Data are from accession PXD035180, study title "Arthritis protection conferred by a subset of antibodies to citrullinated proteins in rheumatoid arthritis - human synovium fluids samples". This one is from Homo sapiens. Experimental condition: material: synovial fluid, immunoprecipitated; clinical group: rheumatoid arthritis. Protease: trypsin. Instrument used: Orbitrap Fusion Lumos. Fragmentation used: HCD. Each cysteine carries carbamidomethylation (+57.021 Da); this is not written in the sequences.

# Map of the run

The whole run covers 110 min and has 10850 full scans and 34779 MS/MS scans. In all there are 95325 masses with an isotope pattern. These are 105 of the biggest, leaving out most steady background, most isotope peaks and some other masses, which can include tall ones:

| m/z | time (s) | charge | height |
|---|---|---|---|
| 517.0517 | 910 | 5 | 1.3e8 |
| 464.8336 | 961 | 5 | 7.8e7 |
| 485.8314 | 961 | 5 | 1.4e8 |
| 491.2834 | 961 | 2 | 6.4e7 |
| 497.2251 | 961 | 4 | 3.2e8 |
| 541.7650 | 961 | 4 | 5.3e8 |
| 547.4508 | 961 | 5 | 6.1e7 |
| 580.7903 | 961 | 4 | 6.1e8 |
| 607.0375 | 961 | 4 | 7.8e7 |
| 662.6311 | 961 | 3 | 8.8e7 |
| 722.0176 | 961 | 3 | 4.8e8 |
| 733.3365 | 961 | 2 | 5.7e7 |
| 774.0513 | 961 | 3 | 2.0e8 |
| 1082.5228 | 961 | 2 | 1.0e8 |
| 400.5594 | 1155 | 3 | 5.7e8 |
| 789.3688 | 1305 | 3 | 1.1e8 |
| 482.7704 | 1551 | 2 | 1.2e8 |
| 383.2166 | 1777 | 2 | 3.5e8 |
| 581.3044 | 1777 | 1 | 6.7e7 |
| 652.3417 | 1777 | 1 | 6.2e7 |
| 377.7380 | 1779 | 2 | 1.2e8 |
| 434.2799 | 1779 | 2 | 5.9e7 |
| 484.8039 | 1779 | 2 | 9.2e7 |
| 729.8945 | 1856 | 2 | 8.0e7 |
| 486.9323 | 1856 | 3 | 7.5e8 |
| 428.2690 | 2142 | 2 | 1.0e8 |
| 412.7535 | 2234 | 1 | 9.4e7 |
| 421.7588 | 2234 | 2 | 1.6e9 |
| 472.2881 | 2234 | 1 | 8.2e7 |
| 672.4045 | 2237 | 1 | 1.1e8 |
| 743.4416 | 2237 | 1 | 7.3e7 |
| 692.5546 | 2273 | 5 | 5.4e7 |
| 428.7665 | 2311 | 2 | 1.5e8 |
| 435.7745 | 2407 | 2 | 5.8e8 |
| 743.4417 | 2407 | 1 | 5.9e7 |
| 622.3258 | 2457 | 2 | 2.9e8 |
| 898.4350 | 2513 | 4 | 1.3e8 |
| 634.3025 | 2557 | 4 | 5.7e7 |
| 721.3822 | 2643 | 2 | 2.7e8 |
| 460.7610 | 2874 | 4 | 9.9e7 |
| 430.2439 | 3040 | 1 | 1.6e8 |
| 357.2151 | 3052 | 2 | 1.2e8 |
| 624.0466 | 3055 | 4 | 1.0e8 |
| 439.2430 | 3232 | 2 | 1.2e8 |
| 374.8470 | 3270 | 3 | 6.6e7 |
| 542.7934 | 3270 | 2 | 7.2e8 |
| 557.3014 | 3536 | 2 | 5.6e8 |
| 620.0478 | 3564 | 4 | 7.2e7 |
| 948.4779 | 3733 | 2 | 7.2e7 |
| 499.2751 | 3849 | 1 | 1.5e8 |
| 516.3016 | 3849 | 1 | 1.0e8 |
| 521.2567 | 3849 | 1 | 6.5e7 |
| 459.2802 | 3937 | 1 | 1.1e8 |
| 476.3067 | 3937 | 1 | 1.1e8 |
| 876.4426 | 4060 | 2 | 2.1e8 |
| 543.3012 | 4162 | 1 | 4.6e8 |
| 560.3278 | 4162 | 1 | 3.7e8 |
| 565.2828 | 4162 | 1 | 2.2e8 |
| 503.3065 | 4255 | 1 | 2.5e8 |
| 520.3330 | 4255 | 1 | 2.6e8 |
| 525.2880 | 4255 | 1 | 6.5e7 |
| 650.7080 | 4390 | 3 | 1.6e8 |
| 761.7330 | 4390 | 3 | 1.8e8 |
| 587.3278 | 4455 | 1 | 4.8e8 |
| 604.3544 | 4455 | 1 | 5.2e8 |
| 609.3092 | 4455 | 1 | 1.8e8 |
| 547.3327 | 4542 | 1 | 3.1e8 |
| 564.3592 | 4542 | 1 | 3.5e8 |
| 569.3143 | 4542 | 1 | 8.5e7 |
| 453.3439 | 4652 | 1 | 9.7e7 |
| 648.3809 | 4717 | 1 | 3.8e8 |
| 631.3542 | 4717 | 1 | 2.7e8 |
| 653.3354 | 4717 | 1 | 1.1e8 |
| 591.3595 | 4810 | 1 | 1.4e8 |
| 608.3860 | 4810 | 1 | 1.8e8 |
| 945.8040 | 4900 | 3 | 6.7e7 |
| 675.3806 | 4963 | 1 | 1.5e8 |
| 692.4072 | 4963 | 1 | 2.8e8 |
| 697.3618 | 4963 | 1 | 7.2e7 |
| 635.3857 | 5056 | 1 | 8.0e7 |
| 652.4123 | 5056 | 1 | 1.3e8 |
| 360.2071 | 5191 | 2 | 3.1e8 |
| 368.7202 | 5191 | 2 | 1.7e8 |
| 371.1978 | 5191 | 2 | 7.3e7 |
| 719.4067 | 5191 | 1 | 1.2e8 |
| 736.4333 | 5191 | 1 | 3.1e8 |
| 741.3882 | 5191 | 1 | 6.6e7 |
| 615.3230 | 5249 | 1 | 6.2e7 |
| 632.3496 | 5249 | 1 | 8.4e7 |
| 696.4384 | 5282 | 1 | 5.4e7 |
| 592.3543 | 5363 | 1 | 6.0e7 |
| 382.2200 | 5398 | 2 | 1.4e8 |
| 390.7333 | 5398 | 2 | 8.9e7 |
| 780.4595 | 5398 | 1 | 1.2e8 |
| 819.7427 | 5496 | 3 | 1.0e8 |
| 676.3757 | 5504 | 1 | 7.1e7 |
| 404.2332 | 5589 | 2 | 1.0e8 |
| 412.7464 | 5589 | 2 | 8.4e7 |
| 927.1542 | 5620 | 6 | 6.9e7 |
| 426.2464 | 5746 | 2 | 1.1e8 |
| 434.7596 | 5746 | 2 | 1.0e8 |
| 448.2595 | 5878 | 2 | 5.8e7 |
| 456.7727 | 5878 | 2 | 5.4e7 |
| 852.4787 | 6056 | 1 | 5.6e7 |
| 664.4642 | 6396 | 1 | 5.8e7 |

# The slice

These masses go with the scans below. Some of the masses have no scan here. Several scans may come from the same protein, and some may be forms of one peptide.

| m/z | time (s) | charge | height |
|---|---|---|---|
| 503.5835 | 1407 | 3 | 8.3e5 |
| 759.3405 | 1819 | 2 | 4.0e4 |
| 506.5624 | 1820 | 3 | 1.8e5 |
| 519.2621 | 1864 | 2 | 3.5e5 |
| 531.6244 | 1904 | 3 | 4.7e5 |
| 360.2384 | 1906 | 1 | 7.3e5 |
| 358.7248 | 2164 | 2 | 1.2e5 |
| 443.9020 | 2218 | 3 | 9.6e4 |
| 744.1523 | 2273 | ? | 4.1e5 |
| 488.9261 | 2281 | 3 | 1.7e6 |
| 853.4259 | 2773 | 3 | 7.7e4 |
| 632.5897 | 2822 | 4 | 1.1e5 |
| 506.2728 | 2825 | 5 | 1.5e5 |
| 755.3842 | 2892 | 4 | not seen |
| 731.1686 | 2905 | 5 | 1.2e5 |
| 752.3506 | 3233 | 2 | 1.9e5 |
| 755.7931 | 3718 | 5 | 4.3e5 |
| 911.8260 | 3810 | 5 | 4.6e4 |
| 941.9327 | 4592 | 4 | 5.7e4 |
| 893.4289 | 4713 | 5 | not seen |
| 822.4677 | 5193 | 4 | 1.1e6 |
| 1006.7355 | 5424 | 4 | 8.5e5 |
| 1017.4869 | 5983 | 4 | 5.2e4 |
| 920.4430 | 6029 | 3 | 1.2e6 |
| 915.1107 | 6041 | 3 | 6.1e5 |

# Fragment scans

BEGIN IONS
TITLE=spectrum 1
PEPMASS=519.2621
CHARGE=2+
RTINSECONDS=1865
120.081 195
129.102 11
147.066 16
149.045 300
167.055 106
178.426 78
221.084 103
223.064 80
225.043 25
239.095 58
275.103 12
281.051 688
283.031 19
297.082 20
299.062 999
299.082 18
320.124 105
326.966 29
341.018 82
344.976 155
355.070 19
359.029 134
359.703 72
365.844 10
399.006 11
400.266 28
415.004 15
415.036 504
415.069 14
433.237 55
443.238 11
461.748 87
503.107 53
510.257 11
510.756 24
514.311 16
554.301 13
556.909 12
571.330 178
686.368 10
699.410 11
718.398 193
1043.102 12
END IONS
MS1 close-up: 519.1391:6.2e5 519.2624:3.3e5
What each peak is:
120.081	immonium F
129.102	y1-H2O
320.124	b3
359.703	y6 2+
400.266	y3
433.237	y7 2+
461.748	y8 2+
510.257	prec-H2O 2+
514.311	y4
554.301	y5-NH3
571.330	y5
718.398	y6
Peptide candidates:
  DGFFGNPRK - 0.99
Protein: Immunoglobulin heavy constant mu (IGHM, P01871) (or a close relative)

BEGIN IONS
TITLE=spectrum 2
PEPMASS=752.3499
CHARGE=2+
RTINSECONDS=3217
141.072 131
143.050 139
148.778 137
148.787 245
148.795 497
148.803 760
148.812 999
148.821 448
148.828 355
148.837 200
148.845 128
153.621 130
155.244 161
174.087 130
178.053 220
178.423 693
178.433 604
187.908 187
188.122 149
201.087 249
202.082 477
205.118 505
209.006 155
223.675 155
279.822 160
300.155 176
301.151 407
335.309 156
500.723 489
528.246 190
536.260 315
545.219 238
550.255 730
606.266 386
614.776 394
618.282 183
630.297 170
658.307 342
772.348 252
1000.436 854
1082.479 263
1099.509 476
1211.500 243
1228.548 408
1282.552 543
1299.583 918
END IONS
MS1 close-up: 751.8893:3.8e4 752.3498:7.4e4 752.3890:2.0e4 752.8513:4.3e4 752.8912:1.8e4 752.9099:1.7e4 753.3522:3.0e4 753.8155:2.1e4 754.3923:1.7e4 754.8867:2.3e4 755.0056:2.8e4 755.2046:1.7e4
What each peak is:
174.087	a2
202.082	b2
205.118	y2
300.155	int. VEA
301.151	b3
545.219	b5
658.307	b6
772.348	b7
1000.436	b9
1082.479	b10-NH3
1099.509	b10
1228.548	b11
1282.552	b12-NH3
1299.583	b12
Peptide candidates:
  NSVDELNNNVEAVS - 0.99
Protein: Fibrinogen beta chain (FGB, P02675)

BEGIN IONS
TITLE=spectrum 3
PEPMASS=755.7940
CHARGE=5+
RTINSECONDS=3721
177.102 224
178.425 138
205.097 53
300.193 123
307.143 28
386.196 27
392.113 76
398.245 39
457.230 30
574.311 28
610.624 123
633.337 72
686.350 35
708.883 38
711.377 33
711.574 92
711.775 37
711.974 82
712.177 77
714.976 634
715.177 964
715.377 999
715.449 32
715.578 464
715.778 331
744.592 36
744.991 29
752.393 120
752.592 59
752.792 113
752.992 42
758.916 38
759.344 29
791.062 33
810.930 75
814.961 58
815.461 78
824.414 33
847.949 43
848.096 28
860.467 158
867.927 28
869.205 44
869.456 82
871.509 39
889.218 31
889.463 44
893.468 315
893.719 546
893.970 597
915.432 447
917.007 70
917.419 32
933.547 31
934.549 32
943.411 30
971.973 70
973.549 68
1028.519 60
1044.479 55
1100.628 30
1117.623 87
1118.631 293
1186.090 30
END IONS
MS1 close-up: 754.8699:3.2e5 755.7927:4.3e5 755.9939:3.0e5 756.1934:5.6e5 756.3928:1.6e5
What each peak is:
177.102	a2
205.097	b2
307.143	y2
386.196	y6 2+
610.624	y16 3+
714.976	y33 5+
715.177	y33 5+ 13C
715.377	y33 5+ 13C2
715.578	y33 5+ 13C3
752.393	prec-NH3 5+
752.592	prec-NH3 5+ 13C
752.792	prec-NH3 5+ 13C2
752.992	prec-NH3 5+ 13C3
759.344	y13 2+
810.930	b16 2+
824.414	y22 3+
848.096	y23 3+
860.467	b17 2+
915.432	y16 2+
917.007	b18 2+
971.973	y17 2+
973.549	b19 2+
1028.519	y18 2+
1044.479	y9
Peptide candidates:
  GFPSVLRGGKYAATSQVLLPSKDVMQGTDEHVVCK - 0.90
Protein: Immunoglobulin heavy constant mu (IGHM, P01871)

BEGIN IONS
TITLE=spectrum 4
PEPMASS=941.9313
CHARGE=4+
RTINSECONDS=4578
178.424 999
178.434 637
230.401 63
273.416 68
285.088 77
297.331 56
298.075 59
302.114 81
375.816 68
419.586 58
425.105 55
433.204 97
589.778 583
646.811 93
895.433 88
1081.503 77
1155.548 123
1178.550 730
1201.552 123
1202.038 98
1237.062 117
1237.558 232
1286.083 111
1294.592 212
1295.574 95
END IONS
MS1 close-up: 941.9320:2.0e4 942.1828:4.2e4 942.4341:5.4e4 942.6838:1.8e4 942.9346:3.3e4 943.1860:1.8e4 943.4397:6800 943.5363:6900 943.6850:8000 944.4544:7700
What each peak is:
302.114	b2
433.204	y4
589.778	y10 2+
646.811	b11 2+
895.433	y7
1081.503	y9
1178.550	y10
1201.552	y21 2+
1237.062	y22 2+
1237.558	b22 2+
Peptide candidates:
  WDPYKQGFGNVATNTDGKNYCGLPGEYWLGNDK - 0.90
Protein: Fibrinogen beta chain (FGB, P02675)

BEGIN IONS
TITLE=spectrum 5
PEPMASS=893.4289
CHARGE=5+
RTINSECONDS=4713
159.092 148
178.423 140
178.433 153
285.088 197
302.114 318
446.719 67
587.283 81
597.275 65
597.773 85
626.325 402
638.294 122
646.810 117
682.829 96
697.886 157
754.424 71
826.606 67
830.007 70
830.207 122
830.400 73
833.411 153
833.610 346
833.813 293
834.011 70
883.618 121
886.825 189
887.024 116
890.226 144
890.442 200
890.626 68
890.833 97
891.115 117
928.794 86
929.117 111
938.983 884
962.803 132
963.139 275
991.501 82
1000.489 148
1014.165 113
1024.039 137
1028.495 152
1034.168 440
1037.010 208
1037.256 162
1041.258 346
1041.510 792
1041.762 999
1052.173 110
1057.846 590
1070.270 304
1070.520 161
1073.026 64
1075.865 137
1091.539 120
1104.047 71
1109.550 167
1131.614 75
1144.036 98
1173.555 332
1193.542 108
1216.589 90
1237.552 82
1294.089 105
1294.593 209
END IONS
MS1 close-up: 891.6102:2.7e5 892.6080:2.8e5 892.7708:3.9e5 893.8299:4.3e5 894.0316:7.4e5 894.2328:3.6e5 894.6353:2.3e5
Compared with scan 4, the neutral mass is about 698.41 Da heavier. The peaks in common include scan 4's b2, b11 2+ and b22 2+. Shifted by that mass, divided by the ion's charge: scan 4's y4 to 1131.614 (y10 here), y10 2+ to 938.983 (y16 2+ here).
What each peak is:
159.092	immonium W
302.114	b2
597.275	b10 2+
597.773	b10 2+ 13C
626.325	y16 3+
638.294	b11-NH3 2+
646.810	b11 2+
928.794	y24 3+
938.983	y16 2+
1000.489	y26 3+
1024.039	y18 2+
1034.168	y27 3+
1057.846	y28 3+
1104.047	y19 2+
1131.614	y10
1193.542	b10
1237.552	b22 2+
1294.089	b23 2+
1294.593	b23 2+ 13C
Peptide candidates:
  WDPYKQGFGNVATNTDGKNYCGLPGEYWLGNDKISQLTR - 0.90
Protein: Fibrinogen beta chain (FGB, P02675)

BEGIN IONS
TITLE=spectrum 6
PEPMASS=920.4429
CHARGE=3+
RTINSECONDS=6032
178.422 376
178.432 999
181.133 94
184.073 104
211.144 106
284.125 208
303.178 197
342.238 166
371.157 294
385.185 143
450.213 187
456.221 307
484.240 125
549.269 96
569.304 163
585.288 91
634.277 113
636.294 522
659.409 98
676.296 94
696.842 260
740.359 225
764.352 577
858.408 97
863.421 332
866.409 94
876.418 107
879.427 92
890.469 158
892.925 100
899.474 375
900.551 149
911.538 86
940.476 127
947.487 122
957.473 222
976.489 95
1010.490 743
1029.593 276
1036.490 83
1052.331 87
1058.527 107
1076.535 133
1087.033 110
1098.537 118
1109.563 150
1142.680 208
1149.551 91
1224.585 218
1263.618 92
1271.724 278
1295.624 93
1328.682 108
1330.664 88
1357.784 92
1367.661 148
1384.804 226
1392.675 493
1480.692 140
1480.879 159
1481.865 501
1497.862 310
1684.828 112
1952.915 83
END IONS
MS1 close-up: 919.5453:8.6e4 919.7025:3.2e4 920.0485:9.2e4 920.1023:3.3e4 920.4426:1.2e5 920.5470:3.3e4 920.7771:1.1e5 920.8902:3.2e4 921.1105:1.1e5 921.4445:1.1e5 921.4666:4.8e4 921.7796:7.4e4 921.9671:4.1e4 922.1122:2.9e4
What each peak is:
284.125	int. PAD
303.178	y2
371.157	b4-H2O
450.213	y3
484.240	b5-H2O
585.288	b6-H2O
636.294	y4
696.842	y11 2+
740.359	y12 2+
764.352	y5
858.408	b8-H2O
863.421	y6
876.418	b8
892.925	y15 2+
957.473	b9-H2O
1010.490	y7
1058.527	b10-H2O
1076.535	b10
1109.563	y8
1224.585	y9
1263.618	y22-NH3 2+
1295.624	y10
1328.682	y11-CH4SO
1367.661	b13
1392.675	y11
Peptide candidates:
  ESATITCLVTGFSPADVFVQWM[Oxidation]QR - 0.99
Protein: Immunoglobulin heavy constant mu (IGHM, P01871) (or a close relative)

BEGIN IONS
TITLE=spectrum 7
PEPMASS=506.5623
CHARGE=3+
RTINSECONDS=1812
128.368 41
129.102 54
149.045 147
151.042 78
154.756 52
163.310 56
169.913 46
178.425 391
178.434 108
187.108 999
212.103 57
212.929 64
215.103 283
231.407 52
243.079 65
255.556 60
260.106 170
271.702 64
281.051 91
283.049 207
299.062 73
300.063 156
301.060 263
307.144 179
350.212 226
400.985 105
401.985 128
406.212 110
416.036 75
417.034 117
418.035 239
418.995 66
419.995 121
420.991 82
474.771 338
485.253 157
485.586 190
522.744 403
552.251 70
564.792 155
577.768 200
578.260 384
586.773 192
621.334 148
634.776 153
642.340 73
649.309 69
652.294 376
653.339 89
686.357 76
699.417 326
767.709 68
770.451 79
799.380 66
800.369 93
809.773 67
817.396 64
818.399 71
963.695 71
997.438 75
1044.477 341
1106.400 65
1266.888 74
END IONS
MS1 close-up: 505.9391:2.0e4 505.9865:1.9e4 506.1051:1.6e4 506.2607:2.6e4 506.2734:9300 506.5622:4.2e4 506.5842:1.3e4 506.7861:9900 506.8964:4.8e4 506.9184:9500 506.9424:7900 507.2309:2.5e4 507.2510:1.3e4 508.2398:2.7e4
What each peak is:
129.102	y1-H2O
187.108	a2
215.103	b2
307.144	y2
406.212	y3
522.744	y9 2+
577.768	y10-H2O 2+
578.260	y10-NH3 2+
586.773	y10 2+
642.340	y5
652.294	y11 2+
1044.477	y9
Peptide candidates:
  DVMQGTDEHVVCK - 0.99
Protein: Immunoglobulin heavy constant mu (IGHM, P01871)

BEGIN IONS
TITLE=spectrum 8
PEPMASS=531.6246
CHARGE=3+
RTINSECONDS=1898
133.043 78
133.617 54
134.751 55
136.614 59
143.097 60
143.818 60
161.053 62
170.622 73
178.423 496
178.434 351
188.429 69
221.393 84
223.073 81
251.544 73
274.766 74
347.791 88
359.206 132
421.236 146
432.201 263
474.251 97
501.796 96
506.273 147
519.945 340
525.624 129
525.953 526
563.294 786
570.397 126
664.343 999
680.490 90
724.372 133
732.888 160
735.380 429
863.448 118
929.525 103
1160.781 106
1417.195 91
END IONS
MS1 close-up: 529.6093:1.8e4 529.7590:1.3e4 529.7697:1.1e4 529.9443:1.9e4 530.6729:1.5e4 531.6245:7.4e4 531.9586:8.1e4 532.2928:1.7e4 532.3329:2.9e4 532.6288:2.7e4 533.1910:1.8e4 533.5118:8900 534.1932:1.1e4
What each peak is:
133.043	immonium C(cam)
359.206	y3
421.236	b7-NH3 2+
506.273	y4
525.624	prec-H2O 3+
525.953	prec-NH3 3+
563.294	y5
570.397	b5
664.343	y6
724.372	y13-NH3 2+
732.888	y13 2+
735.380	y7
929.525	b8
Peptide candidates:
  KSKLICQATGFSPR - 0.99
Protein: Immunoglobulin heavy constant mu (IGHM, P01871) (or a close relative)

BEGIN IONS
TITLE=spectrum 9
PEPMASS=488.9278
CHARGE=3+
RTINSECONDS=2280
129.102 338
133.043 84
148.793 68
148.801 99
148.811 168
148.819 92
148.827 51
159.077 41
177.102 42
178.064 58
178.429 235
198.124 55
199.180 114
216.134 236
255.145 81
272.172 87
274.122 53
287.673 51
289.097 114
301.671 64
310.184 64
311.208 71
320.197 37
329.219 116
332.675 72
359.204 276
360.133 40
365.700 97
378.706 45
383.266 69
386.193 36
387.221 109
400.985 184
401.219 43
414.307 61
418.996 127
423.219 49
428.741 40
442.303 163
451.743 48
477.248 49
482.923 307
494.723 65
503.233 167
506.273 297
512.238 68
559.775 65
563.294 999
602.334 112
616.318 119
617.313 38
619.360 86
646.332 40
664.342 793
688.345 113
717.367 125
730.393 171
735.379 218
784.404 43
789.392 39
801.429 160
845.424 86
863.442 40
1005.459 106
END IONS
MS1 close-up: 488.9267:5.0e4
Relative to scan 8, the neutral mass is about 128.09 Da lighter. Shared peaks include scan 8's y3, y4, y5, y6 and y7. Moved by the same mass: that scan's b5 to 442.303 (b4 here), b8 to 801.429 (b7 here).
What each peak is:
133.043	immonium C(cam)
159.077	int. TG
198.124	b2-H2O
216.134	b2
255.145	y2-NH3
272.172	y2
274.122	int. IC
289.097	int. CQ
301.671	b5 2+
311.208	b3-H2O
329.219	b3
332.675	y6 2+
359.204	y3
360.133	int. CQA
365.700	b6 2+
401.219	b7 2+
414.307	a4
423.219	y8-H2O 2+
442.303	b4
451.743	b8 2+
482.923	prec-H2O 3+
503.233	y9-H2O 2+
506.273	y4
512.238	y9 2+
559.775	y10-H2O 2+
563.294	y5
602.334	b5
616.318	y11-H2O 2+
646.332	y6-H2O
664.342	y6
717.367	y7-H2O
730.393	b6
735.379	y7
784.404	b7-NH3
801.429	b7
845.424	y8-H2O
863.442	y8
1005.459	y9-H2O
Peptide candidates:
  SKLICQATGFSPR - 0.99
Protein: Immunoglobulin heavy constant mu (IGHM, P01871) (or a close relative)

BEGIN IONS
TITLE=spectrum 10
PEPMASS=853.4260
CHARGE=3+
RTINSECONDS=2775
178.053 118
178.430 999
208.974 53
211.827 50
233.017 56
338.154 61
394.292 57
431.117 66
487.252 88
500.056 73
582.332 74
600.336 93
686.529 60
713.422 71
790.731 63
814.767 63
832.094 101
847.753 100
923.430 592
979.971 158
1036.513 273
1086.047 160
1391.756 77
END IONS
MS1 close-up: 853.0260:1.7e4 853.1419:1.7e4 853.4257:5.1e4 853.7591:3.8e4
What each peak is:
487.252	b5
582.332	b6-H2O
600.336	b6
713.422	b7
832.094	prec-CH4SO 3+
847.753	prec-NH3 3+
923.430	y16 2+
979.971	y17 2+
1036.513	y18 2+
1086.047	y19 2+
Peptide candidates:
  ATSQVLLPSKDVM[Oxidation]QGTDEHVVCK - 0.60
Protein: Immunoglobulin heavy constant mu (IGHM, P01871), if the peptide is right

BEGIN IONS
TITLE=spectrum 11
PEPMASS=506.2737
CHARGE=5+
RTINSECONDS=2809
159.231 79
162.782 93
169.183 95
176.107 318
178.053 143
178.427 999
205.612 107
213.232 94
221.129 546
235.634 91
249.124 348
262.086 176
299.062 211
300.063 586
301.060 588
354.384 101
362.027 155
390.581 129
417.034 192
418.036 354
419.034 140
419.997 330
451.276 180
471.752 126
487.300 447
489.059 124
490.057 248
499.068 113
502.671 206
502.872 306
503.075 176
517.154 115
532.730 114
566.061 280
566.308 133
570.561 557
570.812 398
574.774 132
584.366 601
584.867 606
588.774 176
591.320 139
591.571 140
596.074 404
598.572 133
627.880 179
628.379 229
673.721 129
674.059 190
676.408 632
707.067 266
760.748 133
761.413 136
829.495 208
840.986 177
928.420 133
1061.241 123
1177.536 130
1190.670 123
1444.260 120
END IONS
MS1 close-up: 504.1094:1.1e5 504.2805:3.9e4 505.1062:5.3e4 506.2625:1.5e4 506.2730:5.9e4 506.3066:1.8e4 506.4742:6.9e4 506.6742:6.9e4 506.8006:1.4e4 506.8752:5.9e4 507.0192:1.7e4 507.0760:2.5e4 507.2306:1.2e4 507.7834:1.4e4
What each peak is:
221.129	a2
249.124	b2
451.276	y12 3+
487.300	y4
502.671	prec-H2O 5+
502.872	prec-NH3 5+
503.075	prec-NH3 5+ 13C
584.366	y10 2+
584.867	y10 2+ 13C
588.774	b10 2+
627.880	y11 2+
628.379	y11 2+ 13C
676.408	y12 2+
707.067	y19 3+
829.495	y7
840.986	y15 2+
Peptide candidates:
  FTCTVTHTDLPSPLKQTISRPK - 0.90
Protein: Immunoglobulin heavy constant mu (IGHM, P01871) (or a close relative)

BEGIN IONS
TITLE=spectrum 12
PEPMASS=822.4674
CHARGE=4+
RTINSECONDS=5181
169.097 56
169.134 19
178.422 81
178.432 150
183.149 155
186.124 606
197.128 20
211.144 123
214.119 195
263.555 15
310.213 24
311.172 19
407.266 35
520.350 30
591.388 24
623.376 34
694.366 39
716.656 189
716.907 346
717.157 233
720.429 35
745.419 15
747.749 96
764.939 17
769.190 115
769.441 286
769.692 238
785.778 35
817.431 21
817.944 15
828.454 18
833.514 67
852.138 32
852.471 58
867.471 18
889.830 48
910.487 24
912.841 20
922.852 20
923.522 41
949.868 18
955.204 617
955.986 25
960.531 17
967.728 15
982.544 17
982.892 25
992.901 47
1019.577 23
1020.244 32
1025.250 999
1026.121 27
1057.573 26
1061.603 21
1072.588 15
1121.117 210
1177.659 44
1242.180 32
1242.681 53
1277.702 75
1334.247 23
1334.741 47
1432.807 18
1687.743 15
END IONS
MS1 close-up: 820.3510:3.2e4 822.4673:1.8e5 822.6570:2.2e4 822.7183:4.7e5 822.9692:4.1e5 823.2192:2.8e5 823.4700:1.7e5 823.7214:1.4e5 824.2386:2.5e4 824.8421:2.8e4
What each peak is:
169.134	int. VP-CO
183.149	int. PL-CO
186.124	a2
197.128	int. VP
211.144	int. PL
214.119	b2
310.213	int. VPL
311.172	b3
407.266	int. VPLP
520.350	int. PLPVI
591.388	int. PLPVIA
623.376	int. PVIAEL
694.366	y12 2+
747.749	y20 3+
769.190	y28 4+
769.441	y28 4+ 13C
769.692	y28 4+ 13C2
817.431	y14 2+
828.454	y22 3+
852.138	y23 3+
852.471	y23 3+ 13C
889.830	y24 3+
910.487	y16 2+
922.852	y25 3+
955.204	y26 3+
992.901	y27 3+
1025.250	y28 3+
1072.588	y19 2+
1121.117	y20 2+
1177.659	y21 2+
1242.180	y22 2+
1242.681	y22 2+ 13C
1277.702	y23 2+
1334.247	y24 2+
1334.741	y24 2+ 13C
Peptide candidates:
  NVPLPVIAELPPKVSVFVPPRDGFFGNPRK - 0.90
Protein: Immunoglobulin heavy constant mu (IGHM, P01871) (or a close relative)

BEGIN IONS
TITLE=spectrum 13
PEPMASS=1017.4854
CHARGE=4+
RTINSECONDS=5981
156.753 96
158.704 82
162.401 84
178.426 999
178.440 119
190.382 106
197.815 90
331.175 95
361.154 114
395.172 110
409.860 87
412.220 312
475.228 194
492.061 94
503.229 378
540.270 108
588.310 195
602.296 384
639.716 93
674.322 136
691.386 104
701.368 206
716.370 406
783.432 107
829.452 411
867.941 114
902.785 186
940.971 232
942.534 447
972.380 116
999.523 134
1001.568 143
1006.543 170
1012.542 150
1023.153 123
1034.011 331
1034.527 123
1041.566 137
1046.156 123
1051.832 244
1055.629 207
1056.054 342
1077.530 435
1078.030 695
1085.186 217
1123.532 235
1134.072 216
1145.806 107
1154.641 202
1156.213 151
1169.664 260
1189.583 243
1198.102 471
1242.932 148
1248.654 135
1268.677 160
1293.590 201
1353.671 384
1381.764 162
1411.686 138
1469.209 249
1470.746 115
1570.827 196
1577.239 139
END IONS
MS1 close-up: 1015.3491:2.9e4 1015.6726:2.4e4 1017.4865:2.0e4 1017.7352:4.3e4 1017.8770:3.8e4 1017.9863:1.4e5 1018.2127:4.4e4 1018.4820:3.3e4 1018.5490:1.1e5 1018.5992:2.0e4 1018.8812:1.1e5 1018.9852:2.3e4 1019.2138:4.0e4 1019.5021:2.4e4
What each peak is:
361.154	int. TCV
475.228	int. FVNN
503.229	b4
540.270	y9 2+
602.296	b5
701.368	b6
902.785	y23 3+
940.971	y16 2+
1034.011	y17 2+
1077.530	y18 2+
1078.030	y18 2+ 13C
1134.072	y19 2+
1189.583	y20-NH3 2+
1198.102	y20 2+
1353.671	y23 2+
Peptide candidates:
  [Carbamyl]-VTCVVVDVSEDDPDVQISWFVNNVEVHTAQTQTHR - 0.30

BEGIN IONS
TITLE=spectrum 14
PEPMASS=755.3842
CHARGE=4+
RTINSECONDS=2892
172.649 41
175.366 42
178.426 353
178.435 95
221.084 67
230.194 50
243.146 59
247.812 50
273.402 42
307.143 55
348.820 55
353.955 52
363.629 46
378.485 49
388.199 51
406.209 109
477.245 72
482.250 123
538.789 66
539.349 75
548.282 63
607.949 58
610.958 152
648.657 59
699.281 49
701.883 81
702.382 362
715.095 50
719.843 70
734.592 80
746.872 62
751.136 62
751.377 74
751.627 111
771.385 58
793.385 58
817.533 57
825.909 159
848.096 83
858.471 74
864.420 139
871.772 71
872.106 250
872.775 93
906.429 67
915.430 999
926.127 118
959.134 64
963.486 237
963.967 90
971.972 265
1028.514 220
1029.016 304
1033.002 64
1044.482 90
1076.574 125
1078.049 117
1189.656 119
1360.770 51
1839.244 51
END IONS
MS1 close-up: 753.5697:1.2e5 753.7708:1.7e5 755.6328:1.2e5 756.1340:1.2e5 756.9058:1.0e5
Compared with scan 3, this peptide measures about 756.43 Da lighter. The peaks in common include scan 3's y2, y9, y16 2+, y17 2+, y18 2+ and y23 3+. Moved by the same mass, divided by the ion's charge: scan 3's b17 2+ to 482.250 (b10 2+ here), b18 2+ to 538.789 (b11 2+ here).
What each peak is:
243.146	b3
307.143	y2
388.199	b4-H2O
406.209	b4
477.245	b5
482.250	b10 2+
538.789	b11 2+
548.282	b6
771.385	y6
848.096	y23 3+
858.471	b17 2+
864.420	b9
871.772	b25 3+
906.429	y16-H2O 2+
915.430	y16 2+
926.127	y25 3+
963.486	b10
971.972	y17 2+
1028.514	y18 2+
1029.016	y18 2+ 13C
1044.482	y9
1076.574	b11
1078.049	y19 2+
1189.656	b12
Peptide candidates:
  GGKYAATSQVLLPSKDVMQGTDEHVVCK - 0.90
Protein: Immunoglobulin heavy constant mu (IGHM, P01871)

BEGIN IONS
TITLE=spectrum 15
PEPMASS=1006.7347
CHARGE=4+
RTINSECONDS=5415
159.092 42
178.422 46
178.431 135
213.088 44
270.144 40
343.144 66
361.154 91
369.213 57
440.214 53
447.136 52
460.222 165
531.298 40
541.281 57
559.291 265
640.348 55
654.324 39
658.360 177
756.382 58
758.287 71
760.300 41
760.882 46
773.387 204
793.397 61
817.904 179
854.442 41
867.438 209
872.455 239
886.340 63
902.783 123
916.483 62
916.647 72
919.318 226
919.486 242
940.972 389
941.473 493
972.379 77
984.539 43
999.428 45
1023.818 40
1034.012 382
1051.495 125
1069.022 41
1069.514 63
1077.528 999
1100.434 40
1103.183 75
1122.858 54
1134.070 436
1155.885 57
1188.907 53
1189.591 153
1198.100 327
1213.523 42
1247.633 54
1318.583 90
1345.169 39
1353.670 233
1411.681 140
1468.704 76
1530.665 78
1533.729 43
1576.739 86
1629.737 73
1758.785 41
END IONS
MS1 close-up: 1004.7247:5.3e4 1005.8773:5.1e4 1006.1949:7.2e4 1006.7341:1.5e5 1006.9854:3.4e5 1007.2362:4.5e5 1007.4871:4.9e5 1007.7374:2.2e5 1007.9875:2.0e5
What each peak is:
159.092	immonium W
213.088	int. DP
343.144	b3-H2O
361.154	b3
440.214	int. PDVQ
447.136	int. SEDD
460.222	b4
531.298	a5
541.281	y4
559.291	b5
640.348	b6-H2O
654.324	y11 2+
658.360	b6
756.382	y19 3+
760.882	y13 2+
773.387	b7
817.904	y14 2+
854.442	b8-H2O
867.438	y15 2+
872.455	b8
902.783	y23 3+
940.972	y16 2+
941.473	b9-H2O
1034.012	y17 2+
1051.495	y27 3+
1069.022	y18-NH3 2+
1069.514	y18-NH3 2+ 13C
1077.528	y18 2+
1122.858	y29 3+
1134.070	y19 2+
1155.885	y30 3+
1188.907	y31 3+
1189.591	y20-NH3 2+
1198.100	y20 2+
1247.633	y21 2+
1318.583	b12
1345.169	y23-NH3 2+
1353.670	y23 2+
1468.704	y25 2+
1530.665	b14
1576.739	y27 2+
1629.737	b15
Peptide candidates:
  VTCVVVDVSEDDPDVQISWFVNNVEVHTAQTQTHR - 0.99

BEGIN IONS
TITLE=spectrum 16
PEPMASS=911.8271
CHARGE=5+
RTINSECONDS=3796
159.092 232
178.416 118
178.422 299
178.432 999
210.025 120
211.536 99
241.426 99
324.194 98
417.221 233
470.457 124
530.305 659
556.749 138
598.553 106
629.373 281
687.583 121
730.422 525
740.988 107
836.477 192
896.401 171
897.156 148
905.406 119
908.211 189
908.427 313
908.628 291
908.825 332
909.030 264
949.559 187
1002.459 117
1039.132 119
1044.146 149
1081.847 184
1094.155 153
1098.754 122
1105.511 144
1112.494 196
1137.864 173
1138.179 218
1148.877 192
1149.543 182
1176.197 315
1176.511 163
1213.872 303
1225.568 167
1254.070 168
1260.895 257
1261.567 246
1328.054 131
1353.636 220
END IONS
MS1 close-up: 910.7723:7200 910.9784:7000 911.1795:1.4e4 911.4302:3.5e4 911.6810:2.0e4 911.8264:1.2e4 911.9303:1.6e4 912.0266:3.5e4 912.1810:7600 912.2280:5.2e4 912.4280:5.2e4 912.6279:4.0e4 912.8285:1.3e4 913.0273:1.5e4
What each peak is:
159.092	immonium W
417.221	y3
530.305	y4
556.749	b10 2+
629.373	y5
730.422	y6
908.427	prec-NH3 5+
908.628	prec-NH3 5+ 13C
908.825	prec-NH3 5+ 13C2
909.030	prec-NH3 5+ 13C3
1105.511	b20-NH3 2+
1112.494	b10
1213.872	b32 3+
1225.568	b11
1353.636	b12
Peptide candidates:
  KGGETSEM[Oxidation]YLIQPDSSVKPYRVYCDM[Oxidation]NTENGGWTVIQNR - 0.60
Protein: Fibrinogen beta chain (FGB, P02675), if the peptide is right

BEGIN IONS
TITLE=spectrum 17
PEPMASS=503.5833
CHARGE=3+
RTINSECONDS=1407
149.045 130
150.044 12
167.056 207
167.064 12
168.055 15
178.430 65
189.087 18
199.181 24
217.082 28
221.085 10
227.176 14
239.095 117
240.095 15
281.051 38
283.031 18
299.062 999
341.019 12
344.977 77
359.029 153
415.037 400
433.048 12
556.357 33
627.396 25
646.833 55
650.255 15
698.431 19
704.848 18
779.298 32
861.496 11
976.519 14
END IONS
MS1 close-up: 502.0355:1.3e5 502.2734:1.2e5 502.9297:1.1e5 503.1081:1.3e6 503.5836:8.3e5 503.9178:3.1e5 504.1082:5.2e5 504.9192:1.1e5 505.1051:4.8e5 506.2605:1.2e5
What each peak is:
189.087	a2
217.082	b2
556.357	y5
627.396	y6
646.833	y13 2+
698.431	y7
861.496	y8
976.519	y9
Peptide candidates:
  TDGGTTDYAAPVKGR - 0.90
Protein: Immunoglobulin heavy variable 3-15 (IGHV3-15, A0A0B4J1V0)

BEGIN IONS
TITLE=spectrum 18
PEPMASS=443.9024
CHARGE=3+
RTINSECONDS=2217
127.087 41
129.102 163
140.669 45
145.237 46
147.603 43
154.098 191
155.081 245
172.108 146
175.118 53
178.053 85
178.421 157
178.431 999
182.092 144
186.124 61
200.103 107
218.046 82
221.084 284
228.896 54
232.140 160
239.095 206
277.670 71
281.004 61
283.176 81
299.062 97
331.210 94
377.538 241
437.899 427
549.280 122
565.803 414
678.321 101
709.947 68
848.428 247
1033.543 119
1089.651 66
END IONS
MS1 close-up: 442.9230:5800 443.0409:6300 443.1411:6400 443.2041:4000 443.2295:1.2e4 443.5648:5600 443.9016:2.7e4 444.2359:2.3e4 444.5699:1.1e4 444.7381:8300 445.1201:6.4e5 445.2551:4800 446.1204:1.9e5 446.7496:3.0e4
What each peak is:
172.108	a2
175.118	y1
182.092	b2-H2O
200.103	b2
232.140	y2
283.176	int. PGK
331.210	y3
377.538	y10 3+
437.899	prec-H2O 3+
549.280	y4
565.803	y10 2+
678.321	y5
848.428	y7
1033.543	y9
Peptide candidates:
  QAPGKGLEW[Dioxidation]VGR - 0.90
Protein: Immunoglobulin heavy variable 3-15 (IGHV3-15, A0A0B4J1V0) (or a close relative)

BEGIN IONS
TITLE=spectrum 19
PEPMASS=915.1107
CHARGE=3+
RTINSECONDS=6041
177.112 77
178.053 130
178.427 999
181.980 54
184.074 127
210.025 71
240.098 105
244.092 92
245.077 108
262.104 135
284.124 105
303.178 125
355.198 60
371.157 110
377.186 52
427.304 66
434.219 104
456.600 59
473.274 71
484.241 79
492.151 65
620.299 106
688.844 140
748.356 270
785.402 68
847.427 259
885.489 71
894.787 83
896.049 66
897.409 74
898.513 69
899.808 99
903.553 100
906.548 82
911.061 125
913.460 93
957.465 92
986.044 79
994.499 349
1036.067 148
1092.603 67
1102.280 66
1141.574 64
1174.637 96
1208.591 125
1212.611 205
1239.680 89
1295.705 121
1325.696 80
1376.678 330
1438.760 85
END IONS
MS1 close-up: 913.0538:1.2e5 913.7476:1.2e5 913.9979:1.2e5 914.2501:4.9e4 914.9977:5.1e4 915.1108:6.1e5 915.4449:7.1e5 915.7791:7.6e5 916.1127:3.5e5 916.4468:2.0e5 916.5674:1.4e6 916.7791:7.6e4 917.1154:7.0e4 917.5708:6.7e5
Relative to scan 6, the neutral mass is about 16.00 Da lighter. Shared peaks include that scan's y2. Shifted by that mass: that scan's y3 to 434.219, y4 to 620.299, y5 to 748.356, y6 to 847.427, y7 to 994.499.
What each peak is:
284.124	int. PAD
303.178	y2
371.157	b4-H2O
434.219	y3
484.241	b5-H2O
620.299	y4
688.844	y11 2+
748.356	y5
847.427	y6
957.465	b9-H2O
994.499	y7
1208.591	y9
1376.678	y11
Peptide candidates:
  ESATITCLVTGFSPADVFVQWMQR - 0.90
Protein: Immunoglobulin heavy constant mu (IGHM, P01871) (or a close relative)

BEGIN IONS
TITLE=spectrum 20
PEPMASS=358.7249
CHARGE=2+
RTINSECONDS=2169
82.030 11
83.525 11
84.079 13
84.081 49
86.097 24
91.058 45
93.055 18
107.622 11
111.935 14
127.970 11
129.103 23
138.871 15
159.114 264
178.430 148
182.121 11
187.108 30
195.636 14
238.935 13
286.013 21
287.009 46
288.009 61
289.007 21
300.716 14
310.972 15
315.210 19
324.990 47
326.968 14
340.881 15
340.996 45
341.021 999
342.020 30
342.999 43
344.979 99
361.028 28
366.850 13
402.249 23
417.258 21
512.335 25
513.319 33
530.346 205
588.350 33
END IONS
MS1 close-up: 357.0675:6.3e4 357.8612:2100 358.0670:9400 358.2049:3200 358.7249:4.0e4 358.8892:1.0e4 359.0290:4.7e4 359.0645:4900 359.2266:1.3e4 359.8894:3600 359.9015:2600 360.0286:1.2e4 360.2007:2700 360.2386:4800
What each peak is:
84.081	immonium K-NH3
86.097	immonium L/I
129.103	y1-H2O
159.114	a2
187.108	b2
315.210	y6 2+
417.258	y4
513.319	b5
530.346	y5
Peptide candidates:
  SVLRGGK - 0.70
Protein: Immunoglobulin heavy constant mu (IGHM, P01871) (or a close relative), if the peptide is right

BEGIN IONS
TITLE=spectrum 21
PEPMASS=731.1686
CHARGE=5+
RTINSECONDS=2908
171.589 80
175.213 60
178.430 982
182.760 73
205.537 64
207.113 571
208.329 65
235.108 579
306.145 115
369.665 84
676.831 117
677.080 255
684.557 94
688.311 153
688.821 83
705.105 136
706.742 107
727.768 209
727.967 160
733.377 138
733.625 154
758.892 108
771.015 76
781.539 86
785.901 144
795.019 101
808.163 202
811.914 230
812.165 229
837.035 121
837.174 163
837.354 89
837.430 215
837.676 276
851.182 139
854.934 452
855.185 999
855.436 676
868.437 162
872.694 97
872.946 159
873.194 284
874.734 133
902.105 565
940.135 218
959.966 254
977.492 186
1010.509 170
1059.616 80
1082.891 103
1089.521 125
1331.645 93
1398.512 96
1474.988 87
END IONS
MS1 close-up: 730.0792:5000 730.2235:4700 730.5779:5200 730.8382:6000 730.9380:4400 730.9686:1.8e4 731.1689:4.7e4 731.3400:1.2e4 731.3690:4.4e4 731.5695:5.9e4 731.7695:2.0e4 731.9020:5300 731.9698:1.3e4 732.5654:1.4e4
What each peak is:
207.113	a2
235.108	b2
306.145	b3
758.892	y13 2+
902.105	y24 3+
959.966	y17 2+
977.492	y26 3+
1010.509	y27 3+
1089.521	y19 2+
Peptide candidates:
  YAATSQVLLPSKDVMQGTDEHVVCKVQHPNGNK isolated at M+1 - 0.90
Protein: Immunoglobulin heavy constant mu (IGHM, P01871)

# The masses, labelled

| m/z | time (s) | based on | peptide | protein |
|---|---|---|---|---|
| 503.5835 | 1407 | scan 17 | TDGGTTDYAAPVKGR | IGHV3-15 |
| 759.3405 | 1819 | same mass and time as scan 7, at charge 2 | DVMQGTDEHVVCK | IGHM |
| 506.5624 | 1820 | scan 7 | DVMQGTDEHVVCK | IGHM |
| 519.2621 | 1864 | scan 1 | DGFFGNPRK | IGHM (or a close relative) |
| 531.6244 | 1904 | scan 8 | KSKLICQATGFSPR | IGHM (or a close relative) |
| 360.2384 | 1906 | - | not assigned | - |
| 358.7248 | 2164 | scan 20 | SVLRGGK (uncertain) | IGHM (or a close relative), if the peptide is right |
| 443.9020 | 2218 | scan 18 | QAPGKGLEW[Dioxidation]VGR | IGHV3-15 (or a close relative) |
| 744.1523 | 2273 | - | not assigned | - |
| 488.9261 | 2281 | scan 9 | SKLICQATGFSPR | IGHM (or a close relative) |
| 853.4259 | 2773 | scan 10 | ATSQVLLPSKDVM[Oxidation]QGTDEHVVCK (uncertain) | IGHM, if the peptide is right |
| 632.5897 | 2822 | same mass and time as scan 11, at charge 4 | FTCTVTHTDLPSPLKQTISRPK | IGHM (or a close relative) |
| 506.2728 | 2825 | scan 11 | FTCTVTHTDLPSPLKQTISRPK | IGHM (or a close relative) |
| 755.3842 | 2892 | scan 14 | GGKYAATSQVLLPSKDVMQGTDEHVVCK | IGHM |
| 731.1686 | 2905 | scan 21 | YAATSQVLLPSKDVMQGTDEHVVCKVQHPNGNK isolated at M+1 | IGHM |
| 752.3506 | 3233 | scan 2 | NSVDELNNNVEAVS | FGB |
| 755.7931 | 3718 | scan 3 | GFPSVLRGGKYAATSQVLLPSKDVMQGTDEHVVCK | IGHM |
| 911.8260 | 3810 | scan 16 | KGGETSEM[Oxidation]YLIQPDSSVKPYRVYCDM[Oxidation]NTENGGWTVIQNR (uncertain) | FGB, if the peptide is right |
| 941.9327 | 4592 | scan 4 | WDPYKQGFGNVATNTDGKNYCGLPGEYWLGNDK | FGB |
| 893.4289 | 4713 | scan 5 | WDPYKQGFGNVATNTDGKNYCGLPGEYWLGNDKISQLTR | FGB |
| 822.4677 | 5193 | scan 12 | NVPLPVIAELPPKVSVFVPPRDGFFGNPRK | IGHM (or a close relative) |
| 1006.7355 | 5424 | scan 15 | VTCVVVDVSEDDPDVQISWFVNNVEVHTAQTQTHR | - |
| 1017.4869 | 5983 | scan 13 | [Carbamyl]-VTCVVVDVSEDDPDVQISWFVNNVEVHTAQTQTHR (only a guess) | - |
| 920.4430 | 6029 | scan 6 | ESATITCLVTGFSPADVFVQWM[Oxidation]QR | IGHM (or a close relative) |
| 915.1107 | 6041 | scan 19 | ESATITCLVTGFSPADVFVQWMQR | IGHM (or a close relative) |

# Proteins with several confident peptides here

- Scans 1, 3, 6, 7, 8, 9, 11, 12, 14, 19 and 21: 10 peptides of Immunoglobulin heavy constant mu (IGHM, P01871). These scans cover residues 55-97, 100-142, 301-322 and 345-368 of its 474 residues. 6 of the peptides could also come from a close relative. Scans 10 and 20 may belong here too.
- Scans 2, 4 and 5: 3 peptides of Fibrinogen beta chain (FGB, P02675). These scans cover residues 125-138 and 296-334 of its 491 residues. Scan 16 may belong here too.
- Scans 17 and 18: 2 peptides of Immunoglobulin heavy variable 3-15 (IGHV3-15, A0A0B4J1V0). These scans cover residues 58-69 and 74-88 of its 119 residues. 1 of the peptides could also come from a close relative.